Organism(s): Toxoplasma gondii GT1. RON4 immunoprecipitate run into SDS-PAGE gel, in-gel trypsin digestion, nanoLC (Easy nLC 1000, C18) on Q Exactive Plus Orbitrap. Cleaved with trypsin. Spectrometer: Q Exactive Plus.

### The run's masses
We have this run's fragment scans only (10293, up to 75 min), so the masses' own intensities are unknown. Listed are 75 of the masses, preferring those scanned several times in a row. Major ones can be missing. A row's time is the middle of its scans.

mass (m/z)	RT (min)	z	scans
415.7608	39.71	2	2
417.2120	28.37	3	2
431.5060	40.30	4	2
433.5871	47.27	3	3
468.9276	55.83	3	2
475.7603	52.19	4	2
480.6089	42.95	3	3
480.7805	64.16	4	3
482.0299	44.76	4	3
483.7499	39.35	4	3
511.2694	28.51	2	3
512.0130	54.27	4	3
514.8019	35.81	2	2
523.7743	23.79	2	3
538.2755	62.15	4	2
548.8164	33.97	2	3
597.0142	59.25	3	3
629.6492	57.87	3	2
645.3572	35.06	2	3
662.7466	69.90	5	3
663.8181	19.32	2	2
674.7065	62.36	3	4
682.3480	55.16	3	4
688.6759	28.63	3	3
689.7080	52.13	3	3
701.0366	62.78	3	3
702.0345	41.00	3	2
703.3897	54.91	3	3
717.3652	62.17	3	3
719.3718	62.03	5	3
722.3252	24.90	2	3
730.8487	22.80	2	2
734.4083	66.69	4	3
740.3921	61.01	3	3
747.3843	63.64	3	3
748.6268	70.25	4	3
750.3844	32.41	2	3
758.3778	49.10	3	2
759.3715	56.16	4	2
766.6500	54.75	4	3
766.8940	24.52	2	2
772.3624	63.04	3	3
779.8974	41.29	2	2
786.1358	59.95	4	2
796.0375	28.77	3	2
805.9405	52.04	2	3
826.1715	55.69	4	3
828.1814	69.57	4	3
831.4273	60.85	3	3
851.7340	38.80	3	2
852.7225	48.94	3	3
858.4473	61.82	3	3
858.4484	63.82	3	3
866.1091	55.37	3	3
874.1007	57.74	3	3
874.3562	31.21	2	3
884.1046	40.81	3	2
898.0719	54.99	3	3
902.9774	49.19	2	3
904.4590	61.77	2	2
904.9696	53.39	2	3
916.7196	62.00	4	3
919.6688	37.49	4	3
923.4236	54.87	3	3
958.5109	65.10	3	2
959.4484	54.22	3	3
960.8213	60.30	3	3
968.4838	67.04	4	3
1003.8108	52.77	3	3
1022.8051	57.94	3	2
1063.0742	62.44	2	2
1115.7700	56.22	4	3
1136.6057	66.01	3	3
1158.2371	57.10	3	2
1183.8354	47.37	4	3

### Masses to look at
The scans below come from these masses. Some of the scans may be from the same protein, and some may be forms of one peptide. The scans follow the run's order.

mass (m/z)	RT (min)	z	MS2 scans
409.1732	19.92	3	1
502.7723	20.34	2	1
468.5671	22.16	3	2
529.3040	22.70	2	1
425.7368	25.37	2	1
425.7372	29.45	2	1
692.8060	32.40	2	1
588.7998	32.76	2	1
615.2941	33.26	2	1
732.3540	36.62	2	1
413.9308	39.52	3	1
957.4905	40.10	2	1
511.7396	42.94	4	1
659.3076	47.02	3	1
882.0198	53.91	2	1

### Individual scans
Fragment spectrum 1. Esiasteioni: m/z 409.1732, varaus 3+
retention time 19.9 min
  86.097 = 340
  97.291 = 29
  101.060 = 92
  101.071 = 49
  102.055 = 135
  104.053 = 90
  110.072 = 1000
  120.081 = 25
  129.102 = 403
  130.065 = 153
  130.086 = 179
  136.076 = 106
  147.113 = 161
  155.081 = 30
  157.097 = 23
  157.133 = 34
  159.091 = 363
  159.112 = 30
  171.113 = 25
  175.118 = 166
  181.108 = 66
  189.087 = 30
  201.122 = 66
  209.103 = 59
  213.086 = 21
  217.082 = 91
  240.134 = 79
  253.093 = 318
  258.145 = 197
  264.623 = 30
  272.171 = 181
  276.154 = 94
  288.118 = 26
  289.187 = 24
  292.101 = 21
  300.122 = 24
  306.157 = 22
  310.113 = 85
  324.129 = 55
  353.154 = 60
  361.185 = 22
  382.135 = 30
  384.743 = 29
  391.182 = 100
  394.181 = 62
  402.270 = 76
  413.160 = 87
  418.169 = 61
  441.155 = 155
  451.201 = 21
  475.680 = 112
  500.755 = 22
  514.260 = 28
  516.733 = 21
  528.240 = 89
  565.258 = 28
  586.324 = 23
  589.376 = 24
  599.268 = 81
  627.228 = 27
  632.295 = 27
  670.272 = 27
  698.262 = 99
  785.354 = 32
Annotation:
* 110.072 = immonium H
* 129.102 = y1-H2O+
* 159.091 = immonium W
* 253.093 = b2+
* 258.145 = y2-H2O+
* 130.086 = y1-NH3+
* 147.113 = y1+
* 441.155 = b4+
* 102.055 = immonium E
* 475.680 = b8++
* 391.182 = y3+
* 698.262 = b6+
* 276.154 = y2+
* 104.053 = immonium M
* 528.240 = y4+
* 413.160 = a4+
* 310.113 = b3+
* 599.268 = y5+
* 181.108 = AH-CO internal
* 418.169 = b7++
* 209.103 = AH internal
* 324.129 = AHD internal
* 785.354 = y6+
* 382.135 = HDE internal
* 264.623 = y4++
* 627.228 = b5+
* 670.272 = a6+
* 292.101 = b3-H2O+
Call: HDGMWAHDEK, near certain
Source protein: T-complex protein 1 subunit delta (TGGT1_272910, S7V3B1)

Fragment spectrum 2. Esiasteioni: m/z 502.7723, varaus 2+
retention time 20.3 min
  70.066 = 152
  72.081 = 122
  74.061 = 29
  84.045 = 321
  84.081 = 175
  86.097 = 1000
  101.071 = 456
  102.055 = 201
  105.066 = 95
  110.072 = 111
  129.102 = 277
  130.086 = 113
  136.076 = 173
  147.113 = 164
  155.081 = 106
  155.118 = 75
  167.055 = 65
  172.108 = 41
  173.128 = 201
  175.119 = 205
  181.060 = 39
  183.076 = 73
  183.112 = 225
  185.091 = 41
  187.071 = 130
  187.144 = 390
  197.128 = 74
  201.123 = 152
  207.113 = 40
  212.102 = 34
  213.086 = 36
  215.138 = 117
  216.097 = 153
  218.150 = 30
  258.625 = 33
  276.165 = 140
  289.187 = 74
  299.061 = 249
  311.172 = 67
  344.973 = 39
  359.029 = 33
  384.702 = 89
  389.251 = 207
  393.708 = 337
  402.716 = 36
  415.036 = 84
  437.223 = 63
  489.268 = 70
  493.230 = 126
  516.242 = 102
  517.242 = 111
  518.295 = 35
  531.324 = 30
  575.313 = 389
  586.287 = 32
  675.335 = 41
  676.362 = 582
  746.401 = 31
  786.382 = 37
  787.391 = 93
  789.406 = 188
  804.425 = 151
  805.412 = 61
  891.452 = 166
Annotation:
* 86.097 = immonium L/I
* 676.362 = y6+
* 101.071 = immonium Q
* 187.144 = IT-CO internal
* 575.313 = y5+
* 393.708 = y7-H2O++
* 84.045 = immonium E-H2O
* 183.112 = b2-H2O+
* 389.251 = y3+
* 175.119 = y1+
* 102.055 = immonium E
* 173.128 = a2+
* 891.452 = y8+
* 216.097 = SQ internal
* 201.123 = b2+
* 804.425 = y7+
* 276.165 = y2+
* 187.071 = GE internal
* 215.138 = IT internal
* 787.391 = y7-NH3+
* 197.128 = IT-H2O internal
* 311.172 = b3-H2O+
* 437.223 = y8-H2O++
* 402.716 = y7++
* 518.295 = y4+
* 74.061 = immonium T
Call: LSQTGEITR, near certain
Source protein: Transmembrane protein (TGGT1_269690, S7V563)

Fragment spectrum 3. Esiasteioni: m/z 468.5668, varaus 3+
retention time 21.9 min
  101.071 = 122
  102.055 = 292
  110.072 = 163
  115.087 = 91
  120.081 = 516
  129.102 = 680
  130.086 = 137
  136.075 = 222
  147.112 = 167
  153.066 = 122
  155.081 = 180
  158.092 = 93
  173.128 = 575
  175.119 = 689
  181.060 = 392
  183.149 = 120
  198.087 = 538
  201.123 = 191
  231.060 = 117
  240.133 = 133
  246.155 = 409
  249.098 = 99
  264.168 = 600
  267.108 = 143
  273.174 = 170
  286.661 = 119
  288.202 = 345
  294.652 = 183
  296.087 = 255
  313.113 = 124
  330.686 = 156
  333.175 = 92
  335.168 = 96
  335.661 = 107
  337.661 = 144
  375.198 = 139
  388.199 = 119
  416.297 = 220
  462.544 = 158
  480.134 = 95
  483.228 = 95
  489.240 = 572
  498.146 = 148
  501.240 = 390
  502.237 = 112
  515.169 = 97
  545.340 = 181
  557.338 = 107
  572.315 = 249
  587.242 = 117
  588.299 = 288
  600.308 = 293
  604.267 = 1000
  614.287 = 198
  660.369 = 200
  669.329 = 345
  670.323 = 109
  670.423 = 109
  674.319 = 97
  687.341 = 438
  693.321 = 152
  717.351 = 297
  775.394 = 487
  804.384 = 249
Annotation:
* 604.267 = y5+
* 175.119 = y1+
* 489.240 = y4+
* 687.341 = b6+
* 246.155 = y2+
* 501.240 = b4+
* 669.329 = b6-H2O+
* 717.351 = y6+
* 600.308 = b5+
* 102.055 = immonium E
* 804.384 = y7+
* 572.315 = a5+
* 375.198 = y3+
* 101.071 = a1+
* 587.242 = y5-NH3+
* 335.661 = b6-NH3++
* 335.168 = b6-H2O++
* 483.228 = b4-H2O+
* 158.092 = y1-NH3+
Call: QRESVSLDNEAR, near certain
Source protein: Transmembrane protein (TGGT1_269690, S7V563)

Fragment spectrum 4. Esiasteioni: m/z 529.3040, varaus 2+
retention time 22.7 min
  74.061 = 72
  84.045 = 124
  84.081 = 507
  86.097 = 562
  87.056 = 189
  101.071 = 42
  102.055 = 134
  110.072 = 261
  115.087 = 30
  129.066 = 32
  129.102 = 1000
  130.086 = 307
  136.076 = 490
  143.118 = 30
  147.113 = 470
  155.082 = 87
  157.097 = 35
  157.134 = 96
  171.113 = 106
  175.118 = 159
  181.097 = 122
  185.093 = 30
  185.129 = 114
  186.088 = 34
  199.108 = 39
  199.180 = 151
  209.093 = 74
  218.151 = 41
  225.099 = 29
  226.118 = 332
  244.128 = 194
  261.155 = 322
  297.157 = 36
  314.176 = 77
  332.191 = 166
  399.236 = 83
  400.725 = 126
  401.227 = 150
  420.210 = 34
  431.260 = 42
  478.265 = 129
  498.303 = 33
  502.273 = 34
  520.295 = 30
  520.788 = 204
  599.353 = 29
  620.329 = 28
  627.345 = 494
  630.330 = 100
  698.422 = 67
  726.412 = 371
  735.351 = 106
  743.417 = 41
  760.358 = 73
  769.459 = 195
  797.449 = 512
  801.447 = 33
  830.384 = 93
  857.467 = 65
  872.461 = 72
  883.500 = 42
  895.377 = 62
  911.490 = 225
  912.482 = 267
Annotation:
* 129.102 = y1-H2O+
* 86.097 = immonium L/I
* 797.449 = b7+
* 84.081 = immonium K-NH3
* 627.345 = b5+
* 147.113 = y1+
* 726.412 = b6+
* 261.155 = y2+
* 130.086 = y1-NH3+
* 911.490 = b8+
* 520.788 = parent-NH3++
* 769.459 = a7+
* 244.128 = y2-NH3+
* 87.056 = immonium N
* 332.191 = y3+
* 102.055 = immonium E
* 84.045 = immonium E-H2O
* 171.113 = VA internal
* 399.236 = b3+
* 314.176 = b5++
* 698.422 = a6+
* 431.260 = y4+
* 883.500 = a8+
* 186.088 = AN internal
* 498.303 = b4+
* 143.118 = VA-CO internal
* 520.295 = parent-H2O++
* 599.353 = a5+
Call: RLEVEVANK, near certain
Source protein: Transmembrane protein (TGGT1_269690, S7V563)

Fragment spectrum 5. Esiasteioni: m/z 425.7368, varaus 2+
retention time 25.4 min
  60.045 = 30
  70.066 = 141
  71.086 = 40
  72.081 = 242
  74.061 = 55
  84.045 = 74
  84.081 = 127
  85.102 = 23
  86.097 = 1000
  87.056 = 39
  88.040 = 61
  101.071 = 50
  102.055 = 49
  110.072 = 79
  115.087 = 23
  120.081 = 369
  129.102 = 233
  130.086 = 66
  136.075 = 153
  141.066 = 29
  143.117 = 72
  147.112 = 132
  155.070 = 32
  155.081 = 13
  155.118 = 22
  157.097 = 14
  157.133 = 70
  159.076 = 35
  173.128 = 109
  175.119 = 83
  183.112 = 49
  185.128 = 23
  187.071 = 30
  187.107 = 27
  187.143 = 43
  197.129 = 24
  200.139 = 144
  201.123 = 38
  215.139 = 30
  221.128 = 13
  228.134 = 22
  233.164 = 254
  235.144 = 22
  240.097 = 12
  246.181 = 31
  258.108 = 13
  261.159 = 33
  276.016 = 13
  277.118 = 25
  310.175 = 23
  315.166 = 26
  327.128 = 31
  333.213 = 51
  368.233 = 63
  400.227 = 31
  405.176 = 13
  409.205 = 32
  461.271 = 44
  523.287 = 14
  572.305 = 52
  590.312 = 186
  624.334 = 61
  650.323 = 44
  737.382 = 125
Annotation:
* 86.097 = immonium L/I
* 120.081 = immonium F
* 233.164 = a2+
* 72.081 = immonium V
* 129.102 = y1-H2O+
* 590.312 = y5+
* 147.112 = y1+
* 84.081 = immonium K-NH3
* 737.382 = y6+
* 84.045 = immonium E-H2O
* 130.086 = y1-NH3+
* 572.305 = y5-H2O+
* 333.213 = y3+
* 101.071 = immonium Q
* 102.055 = immonium E
* 461.271 = y4+
* 261.159 = b2+
* 246.181 = y2+
* 60.045 = immonium S
* 187.107 = SV internal
* 315.166 = QSV internal
* 277.118 = FE internal
* 258.108 = EQ internal
* 405.176 = FEQ internal
* 240.097 = EQ-H2O internal
Call: LFEQSVK, near certain
Source protein: Transmembrane protein (TGGT1_269690, S7V563)

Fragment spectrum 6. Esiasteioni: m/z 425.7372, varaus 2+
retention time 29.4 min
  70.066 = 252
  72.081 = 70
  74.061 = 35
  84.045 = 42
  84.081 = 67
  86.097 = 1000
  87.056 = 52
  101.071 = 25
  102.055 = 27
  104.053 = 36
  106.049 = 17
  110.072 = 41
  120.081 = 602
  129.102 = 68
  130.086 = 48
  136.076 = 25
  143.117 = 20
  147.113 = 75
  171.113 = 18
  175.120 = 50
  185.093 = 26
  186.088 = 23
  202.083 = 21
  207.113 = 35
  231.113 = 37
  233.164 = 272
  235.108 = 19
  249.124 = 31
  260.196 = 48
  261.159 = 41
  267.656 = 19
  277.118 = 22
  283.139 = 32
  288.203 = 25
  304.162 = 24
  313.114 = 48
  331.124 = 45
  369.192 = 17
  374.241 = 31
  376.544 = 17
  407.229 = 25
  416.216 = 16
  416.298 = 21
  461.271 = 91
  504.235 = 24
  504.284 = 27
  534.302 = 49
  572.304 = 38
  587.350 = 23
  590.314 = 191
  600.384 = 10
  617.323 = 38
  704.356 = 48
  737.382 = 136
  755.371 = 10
Same precursor as scan 5, but 4 min later. The peaks in common include scan 5's b2+, y1+, y4+, y5+ and y6+.
Annotation:
* 86.097 = immonium L/I
* 120.081 = immonium F
* 233.164 = a2+
* 590.314 = y5+
* 737.382 = y6+
* 461.271 = y4+
* 147.113 = y1+
* 72.081 = immonium V
* 129.102 = y1-H2O+
* 84.081 = immonium K-NH3
* 704.356 = b6+
* 130.086 = y1-NH3+
* 84.045 = immonium E-H2O
* 261.159 = b2+
* 572.304 = y5-H2O+
* 249.124 = FE-CO internal
* 102.055 = immonium E
* 101.071 = immonium Q
* 277.118 = FE internal
* 369.192 = y6++
Call: LFEQSVK, likely
Source protein: Transmembrane protein (TGGT1_269690, S7V563), if the peptide is right

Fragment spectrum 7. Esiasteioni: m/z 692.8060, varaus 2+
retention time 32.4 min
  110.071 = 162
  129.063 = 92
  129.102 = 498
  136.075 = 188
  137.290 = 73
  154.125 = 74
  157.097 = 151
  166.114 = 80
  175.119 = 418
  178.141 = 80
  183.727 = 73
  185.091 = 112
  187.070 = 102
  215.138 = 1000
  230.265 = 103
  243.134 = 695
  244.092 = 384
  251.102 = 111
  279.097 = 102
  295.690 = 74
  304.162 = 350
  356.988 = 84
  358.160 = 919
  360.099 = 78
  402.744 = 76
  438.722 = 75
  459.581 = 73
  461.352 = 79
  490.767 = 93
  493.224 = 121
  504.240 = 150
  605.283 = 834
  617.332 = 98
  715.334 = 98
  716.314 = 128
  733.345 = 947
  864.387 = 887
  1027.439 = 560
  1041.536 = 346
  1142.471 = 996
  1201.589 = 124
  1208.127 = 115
Annotation:
* 215.138 = a2+
* 1142.471 = y9+
* 733.345 = y6+
* 358.160 = b3+
* 864.387 = y7+
* 605.283 = y5+
* 243.134 = b2+
* 1027.439 = y8+
* 175.119 = y1+
* 304.162 = y2+
* 136.075 = immonium Y
* 504.240 = y4+
* 716.314 = y6-NH3+
* 251.102 = DY-CO internal
* 279.097 = DY internal
* 715.334 = y6-H2O+
Call: LEDYMQTAEER, near certain
Source protein: Transmembrane protein (TGGT1_269690, S7V563)

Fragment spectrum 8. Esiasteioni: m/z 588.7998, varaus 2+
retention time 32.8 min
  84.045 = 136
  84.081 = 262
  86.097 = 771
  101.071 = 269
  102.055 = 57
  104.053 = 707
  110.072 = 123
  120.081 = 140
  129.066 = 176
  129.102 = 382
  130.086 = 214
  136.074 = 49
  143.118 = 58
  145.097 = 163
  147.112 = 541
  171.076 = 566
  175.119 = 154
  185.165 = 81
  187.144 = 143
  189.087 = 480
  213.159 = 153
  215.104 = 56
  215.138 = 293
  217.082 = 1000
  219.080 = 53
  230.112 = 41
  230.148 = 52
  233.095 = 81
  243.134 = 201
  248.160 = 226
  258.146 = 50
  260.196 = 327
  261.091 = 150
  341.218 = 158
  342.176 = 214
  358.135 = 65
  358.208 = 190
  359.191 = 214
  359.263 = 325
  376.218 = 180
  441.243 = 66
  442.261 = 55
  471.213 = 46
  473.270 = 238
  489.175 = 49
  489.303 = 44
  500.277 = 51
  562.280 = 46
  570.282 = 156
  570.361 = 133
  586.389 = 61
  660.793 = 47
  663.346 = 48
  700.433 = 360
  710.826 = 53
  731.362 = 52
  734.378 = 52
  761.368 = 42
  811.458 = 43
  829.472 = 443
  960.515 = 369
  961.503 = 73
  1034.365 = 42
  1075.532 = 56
Annotation:
* 217.082 = b2+
* 86.097 = immonium L/I
* 104.053 = immonium M
* 147.112 = y1+
* 189.087 = a2+
* 829.472 = y7+
* 129.102 = y1-H2O+
* 960.515 = y8+
* 700.433 = y6+
* 260.196 = y2+
* 359.263 = y3+
* 84.081 = immonium K-NH3
* 130.086 = y1-NH3+
* 342.176 = NNI internal
* 213.159 = IV internal
* 261.091 = ME internal
* 84.045 = immonium E-H2O
* 233.095 = ME-CO internal
* 185.165 = IV-CO internal
* 441.243 = NNIV internal
* 358.135 = ENN internal
* 586.389 = y5+
* 102.055 = immonium E
* 1075.532 = y9+
* 489.175 = MENN internal
* 811.458 = y7-H2O+
Call: TDMENNIVIK, near certain
Source protein: T-complex protein 1 subunit delta (TGGT1_272910, S7V3B1)

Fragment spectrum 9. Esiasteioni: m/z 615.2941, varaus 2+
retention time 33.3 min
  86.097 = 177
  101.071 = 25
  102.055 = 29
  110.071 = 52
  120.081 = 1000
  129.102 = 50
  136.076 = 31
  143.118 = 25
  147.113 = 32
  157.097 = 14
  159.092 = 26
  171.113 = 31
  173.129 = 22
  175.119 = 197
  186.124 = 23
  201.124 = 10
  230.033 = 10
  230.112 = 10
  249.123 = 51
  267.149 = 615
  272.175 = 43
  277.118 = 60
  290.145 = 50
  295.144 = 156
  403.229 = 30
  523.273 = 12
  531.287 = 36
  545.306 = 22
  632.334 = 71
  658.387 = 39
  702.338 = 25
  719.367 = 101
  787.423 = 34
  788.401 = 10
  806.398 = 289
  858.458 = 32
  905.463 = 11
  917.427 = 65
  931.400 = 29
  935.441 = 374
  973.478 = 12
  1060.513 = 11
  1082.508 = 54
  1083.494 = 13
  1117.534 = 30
Annotation:
* 120.081 = immonium F
* 267.149 = a2+
* 935.441 = y8+
* 806.398 = y7+
* 175.119 = y1+
* 86.097 = immonium L/I
* 295.144 = b2+
* 719.367 = y6+
* 632.334 = y5+
* 917.427 = y8-H2O+
* 277.118 = FE internal
* 1082.508 = y9+
* 249.123 = FE-CO internal
* 290.145 = y2+
* 531.287 = y4+
* 403.229 = y3+
* 102.055 = immonium E
* 702.338 = y6-NH3+
* 101.071 = immonium Q
* 230.112 = TQ internal
Call: FFESSTQLDR, near certain
Source protein: Transmembrane protein (TGGT1_269690, S7V563)

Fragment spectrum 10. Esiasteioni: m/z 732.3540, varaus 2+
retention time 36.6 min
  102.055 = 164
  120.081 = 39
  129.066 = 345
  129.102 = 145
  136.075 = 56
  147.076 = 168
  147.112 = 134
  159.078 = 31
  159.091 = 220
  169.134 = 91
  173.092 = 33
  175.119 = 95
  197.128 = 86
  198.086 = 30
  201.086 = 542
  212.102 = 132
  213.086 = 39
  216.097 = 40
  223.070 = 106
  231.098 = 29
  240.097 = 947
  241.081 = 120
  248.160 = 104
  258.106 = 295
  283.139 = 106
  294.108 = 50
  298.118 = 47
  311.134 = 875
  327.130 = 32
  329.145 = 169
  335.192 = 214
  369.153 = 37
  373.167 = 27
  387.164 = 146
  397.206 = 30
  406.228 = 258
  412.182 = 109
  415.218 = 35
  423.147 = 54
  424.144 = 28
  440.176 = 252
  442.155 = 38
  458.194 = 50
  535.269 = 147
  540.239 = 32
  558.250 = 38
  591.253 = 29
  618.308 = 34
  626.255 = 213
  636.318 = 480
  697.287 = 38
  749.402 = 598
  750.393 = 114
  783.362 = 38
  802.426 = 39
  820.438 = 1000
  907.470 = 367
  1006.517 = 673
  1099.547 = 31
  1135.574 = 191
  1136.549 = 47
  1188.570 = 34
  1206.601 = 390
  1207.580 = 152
Annotation:
* 820.438 = y8+
* 240.097 = b2-H2O+
* 311.134 = b3-H2O+
* 1006.517 = y9+
* 749.402 = y7+
* 201.086 = AE internal
* 636.318 = y6+
* 1206.601 = y11+
* 258.106 = b2+
* 406.228 = y4+
* 440.176 = b4-H2O+
* 159.091 = immonium W
* 335.192 = y3+
* 626.255 = b5-H2O+
* 329.145 = b3+
* 102.055 = a1+
* 535.269 = y5+
* 387.164 = AEW internal
* 129.102 = y1-H2O+
* 147.112 = y1+
* 241.081 = b2-NH3+
* 248.160 = y2+
* 802.426 = y8-H2O+
* 213.086 = TE-H2O internal
* 697.287 = b6-H2O+
* 369.153 = AEW-H2O internal
* 415.218 = ALTE internal
* 618.308 = y6-H2O+
* 173.092 = AE-CO internal
* 231.098 = TE internal
Call: EQAEWALTEASTK, near certain
Source protein: Transmembrane protein (TGGT1_269690, S7V563)

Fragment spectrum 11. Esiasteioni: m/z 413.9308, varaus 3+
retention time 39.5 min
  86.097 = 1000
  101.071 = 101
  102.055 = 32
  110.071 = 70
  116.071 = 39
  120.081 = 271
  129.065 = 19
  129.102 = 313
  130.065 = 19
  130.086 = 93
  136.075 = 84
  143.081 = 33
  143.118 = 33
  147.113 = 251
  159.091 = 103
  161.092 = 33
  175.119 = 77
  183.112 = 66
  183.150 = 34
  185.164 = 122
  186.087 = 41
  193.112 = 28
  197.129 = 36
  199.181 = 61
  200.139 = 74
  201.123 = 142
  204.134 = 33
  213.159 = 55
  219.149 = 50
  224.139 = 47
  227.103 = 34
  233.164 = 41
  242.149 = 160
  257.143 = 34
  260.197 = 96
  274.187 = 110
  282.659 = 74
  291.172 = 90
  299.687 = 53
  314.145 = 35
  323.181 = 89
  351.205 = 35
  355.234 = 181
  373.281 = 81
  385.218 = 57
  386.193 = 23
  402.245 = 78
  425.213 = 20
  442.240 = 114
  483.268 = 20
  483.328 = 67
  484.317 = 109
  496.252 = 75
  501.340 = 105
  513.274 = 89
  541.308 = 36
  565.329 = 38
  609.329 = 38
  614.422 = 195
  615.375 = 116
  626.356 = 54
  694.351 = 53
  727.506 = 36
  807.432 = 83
Annotation:
* 86.097 = immonium L/I
* 129.102 = y1-H2O+
* 120.081 = b3-H2O++
* 147.113 = y1+
* 614.422 = y5+
* 355.234 = QLL internal
* 242.149 = QL internal
* 442.240 = KGQQ internal
* 484.317 = y4-NH3+
* 501.340 = y4+
* 101.071 = immonium Q
* 260.197 = y2+
* 130.086 = y1-NH3+
* 513.274 = b5+
* 373.281 = y3+
* 496.252 = b5-NH3+
* 200.139 = b2+
* 483.328 = y4-H2O+
* 183.112 = b2-NH3+
* 385.218 = b4+
* 626.356 = b6+
* 186.087 = GQ internal
* 609.329 = b6-NH3+
* 727.506 = y6+
* 314.145 = GQQ internal
* 257.143 = b5++
* 193.112 = b4++
Call: AKGQQLLQLIK, near certain
Source protein: Transmembrane protein (TGGT1_269690, S7V563)

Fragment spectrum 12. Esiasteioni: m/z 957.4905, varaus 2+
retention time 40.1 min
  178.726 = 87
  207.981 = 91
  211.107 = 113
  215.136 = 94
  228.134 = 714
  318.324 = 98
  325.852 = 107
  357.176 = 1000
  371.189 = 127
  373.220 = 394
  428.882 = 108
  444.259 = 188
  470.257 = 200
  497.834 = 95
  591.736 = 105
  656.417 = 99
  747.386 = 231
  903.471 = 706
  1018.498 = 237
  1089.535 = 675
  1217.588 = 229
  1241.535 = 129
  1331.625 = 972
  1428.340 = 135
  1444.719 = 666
Annotation:
* 357.176 = b3+
* 1331.625 = y13+
* 228.134 = b2+
* 903.471 = y9+
* 1089.535 = y11+
* 1444.719 = y14+
* 373.220 = y3+
* 1018.498 = y10+
* 747.386 = y7+
* 1217.588 = y12+
* 470.257 = b4+
* 444.259 = y4+
* 371.189 = QEI internal
* 211.107 = b2-NH3+
Call: VQEILNQADGVMATAPTR, near certain
Source protein: Transmembrane protein (TGGT1_269690, S7V563)

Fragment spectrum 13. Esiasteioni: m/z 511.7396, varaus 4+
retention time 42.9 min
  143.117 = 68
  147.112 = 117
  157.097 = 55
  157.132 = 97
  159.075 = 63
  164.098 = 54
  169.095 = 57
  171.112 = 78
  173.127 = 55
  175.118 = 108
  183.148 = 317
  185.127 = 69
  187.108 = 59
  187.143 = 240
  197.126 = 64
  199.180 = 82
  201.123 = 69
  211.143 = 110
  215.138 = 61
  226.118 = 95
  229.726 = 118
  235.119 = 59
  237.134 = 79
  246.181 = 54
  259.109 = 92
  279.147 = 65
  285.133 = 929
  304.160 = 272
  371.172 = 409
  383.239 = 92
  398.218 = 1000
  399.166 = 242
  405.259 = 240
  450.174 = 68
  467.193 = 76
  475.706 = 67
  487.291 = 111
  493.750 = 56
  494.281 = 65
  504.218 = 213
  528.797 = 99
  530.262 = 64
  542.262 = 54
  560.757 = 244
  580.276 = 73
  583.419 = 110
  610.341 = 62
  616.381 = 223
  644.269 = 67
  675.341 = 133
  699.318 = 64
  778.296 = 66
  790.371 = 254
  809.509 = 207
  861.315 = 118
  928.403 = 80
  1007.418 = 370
Annotation:
* 1007.418 = y8+
* 790.371 = y6+
* 560.757 = y9++
* 504.218 = y8++
* 675.341 = y5+
* 147.112 = y1+
* 383.239 = y3+
* 467.193 = b5+
* 580.276 = b6+
* 450.174 = b5-NH3+
* 475.706 = y7++
* 494.281 = y4-H2O+
* 246.181 = y2+
Call: NGAHSIC[Carbamidomethyl]AILGC[Carbamidomethyl]DYEHVK, near certain
Source protein: Transmembrane protein (TGGT1_269690, S7V563)

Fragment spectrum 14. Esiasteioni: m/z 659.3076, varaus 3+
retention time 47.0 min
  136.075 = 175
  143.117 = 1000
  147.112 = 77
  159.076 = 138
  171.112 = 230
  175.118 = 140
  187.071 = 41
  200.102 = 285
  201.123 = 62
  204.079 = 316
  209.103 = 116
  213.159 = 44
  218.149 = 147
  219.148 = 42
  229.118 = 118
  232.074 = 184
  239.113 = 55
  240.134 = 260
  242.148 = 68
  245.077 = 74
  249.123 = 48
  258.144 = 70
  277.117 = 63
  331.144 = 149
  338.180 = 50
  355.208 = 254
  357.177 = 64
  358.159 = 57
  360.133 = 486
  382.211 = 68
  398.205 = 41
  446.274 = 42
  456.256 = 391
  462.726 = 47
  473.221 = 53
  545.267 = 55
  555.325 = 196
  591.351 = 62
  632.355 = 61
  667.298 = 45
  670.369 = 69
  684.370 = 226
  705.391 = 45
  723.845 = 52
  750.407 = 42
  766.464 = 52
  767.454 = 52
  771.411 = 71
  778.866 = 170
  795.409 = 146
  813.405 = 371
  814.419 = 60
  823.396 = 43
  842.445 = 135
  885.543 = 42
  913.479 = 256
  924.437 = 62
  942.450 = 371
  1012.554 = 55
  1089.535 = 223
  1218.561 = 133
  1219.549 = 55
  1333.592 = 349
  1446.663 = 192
Annotation:
* 143.117 = a2+
* 360.133 = C[Carbamidomethyl]AQ internal
* 456.256 = y4+
* 942.450 = y8+
* 813.405 = y7+
* 1333.592 = y11+
* 204.079 = C[Carbamidomethyl]A-CO internal
* 200.102 = AQ internal
* 355.208 = y3+
* 171.112 = b2+
* 684.370 = y6+
* 1089.535 = y9+
* 555.325 = y5+
* 1446.663 = y12+
* 232.074 = C[Carbamidomethyl]A internal
* 778.866 = y13-H2O++
* 331.144 = b3+
* 218.149 = y2+
* 795.409 = y7-H2O+
* 1218.561 = y10+
* 229.118 = LD internal
* 209.103 = HA internal
* 147.112 = y1+
* 245.077 = DE internal
* 242.148 = QL internal
* 357.177 = QLD internal
* 277.117 = EF internal
* 201.123 = y2-NH3+
* 924.437 = y8-H2O+
* 358.159 = LDE internal
* 545.267 = y9++
* 239.113 = TH internal
* 723.845 = y12++
* 338.180 = y3-NH3+
* 249.123 = EF-CO internal
* 462.726 = y8-H2O++
* 667.298 = y11++
* 823.396 = y14++
* 398.205 = y7-H2O++
Call: AVC[Carbamidomethyl]AQLDEFEEEVTHAK, near certain
Source protein: Transmembrane protein (TGGT1_269690, S7V563)

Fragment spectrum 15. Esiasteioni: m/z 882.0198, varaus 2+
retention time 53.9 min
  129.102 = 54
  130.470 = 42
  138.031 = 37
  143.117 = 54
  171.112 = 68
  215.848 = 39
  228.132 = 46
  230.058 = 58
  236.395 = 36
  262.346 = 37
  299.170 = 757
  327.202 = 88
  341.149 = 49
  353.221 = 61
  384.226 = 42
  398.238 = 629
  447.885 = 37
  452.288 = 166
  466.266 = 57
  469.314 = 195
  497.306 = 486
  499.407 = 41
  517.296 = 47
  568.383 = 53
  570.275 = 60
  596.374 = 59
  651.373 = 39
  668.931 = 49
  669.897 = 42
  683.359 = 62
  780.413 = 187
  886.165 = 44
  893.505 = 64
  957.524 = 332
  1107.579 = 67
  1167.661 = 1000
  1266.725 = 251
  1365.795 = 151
Annotation:
* 1167.661 = y10+
* 299.170 = b3+
* 398.238 = b4+
* 497.306 = b5+
* 957.524 = y8+
* 1266.725 = y11+
* 469.314 = a5+
* 1365.795 = y12+
* 327.202 = QVV internal
* 171.112 = b2+
* 683.359 = PTLEEI internal
* 570.275 = PTLEE internal
* 596.374 = b6+
* 143.117 = a2+
* 129.102 = y1-H2O+
* 568.383 = a6+
* 517.296 = y4+
* 228.132 = QV internal
* 651.373 = PLPTLE internal
Call: GLQVVVPLPTLEEIQK, very likely
Source protein: Transmembrane protein (TGGT1_269690, S7V563)

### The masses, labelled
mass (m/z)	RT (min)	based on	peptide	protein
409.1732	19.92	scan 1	HDGMWAHDEK	T-complex protein 1 subunit delta (S7V3B1)
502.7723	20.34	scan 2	LSQTGEITR	Transmembrane protein (S7V563)
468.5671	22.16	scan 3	QRESVSLDNEAR	Transmembrane protein (S7V563)
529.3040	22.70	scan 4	RLEVEVANK	Transmembrane protein (S7V563)
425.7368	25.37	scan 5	LFEQSVK	Transmembrane protein (S7V563)
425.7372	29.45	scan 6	LFEQSVK (uncertain)	Transmembrane protein (S7V563), if the peptide is right
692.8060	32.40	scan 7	LEDYMQTAEER	Transmembrane protein (S7V563)
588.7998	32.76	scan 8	TDMENNIVIK	T-complex protein 1 subunit delta (S7V3B1)
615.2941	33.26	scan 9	FFESSTQLDR	Transmembrane protein (S7V563)
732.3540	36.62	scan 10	EQAEWALTEASTK	Transmembrane protein (S7V563)
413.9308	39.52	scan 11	AKGQQLLQLIK	Transmembrane protein (S7V563)
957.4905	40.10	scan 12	VQEILNQADGVMATAPTR	Transmembrane protein (S7V563)
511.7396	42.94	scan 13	NGAHSIC[Carbamidomethyl]AILGC[Carbamidomethyl]DYEHVK	Transmembrane protein (S7V563)
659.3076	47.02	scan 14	AVC[Carbamidomethyl]AQLDEFEEEVTHAK	Transmembrane protein (S7V563)
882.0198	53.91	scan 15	GLQVVVPLPTLEEIQK	Transmembrane protein (S7V563)

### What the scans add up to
- Scans 1 and 8: 2 peptides of T-complex protein 1 subunit delta (TGGT1_272910, S7V3B1). These scans cover residues 20-29 and 262-271 of its 542 residues.
- Scans 2, 3, 4, 5, 7, 9, 10, 11, 12, 13, 14 and 15: 12 peptides of Transmembrane protein (TGGT1_269690, S7V563). These scans cover residues 57-74, 89-105, 174-189, 256-262, 353-370, 401-411, 458-467, 559-569, 572-580, 599-611 and 725-745 of its 865 residues. Scan 6 may belong here too.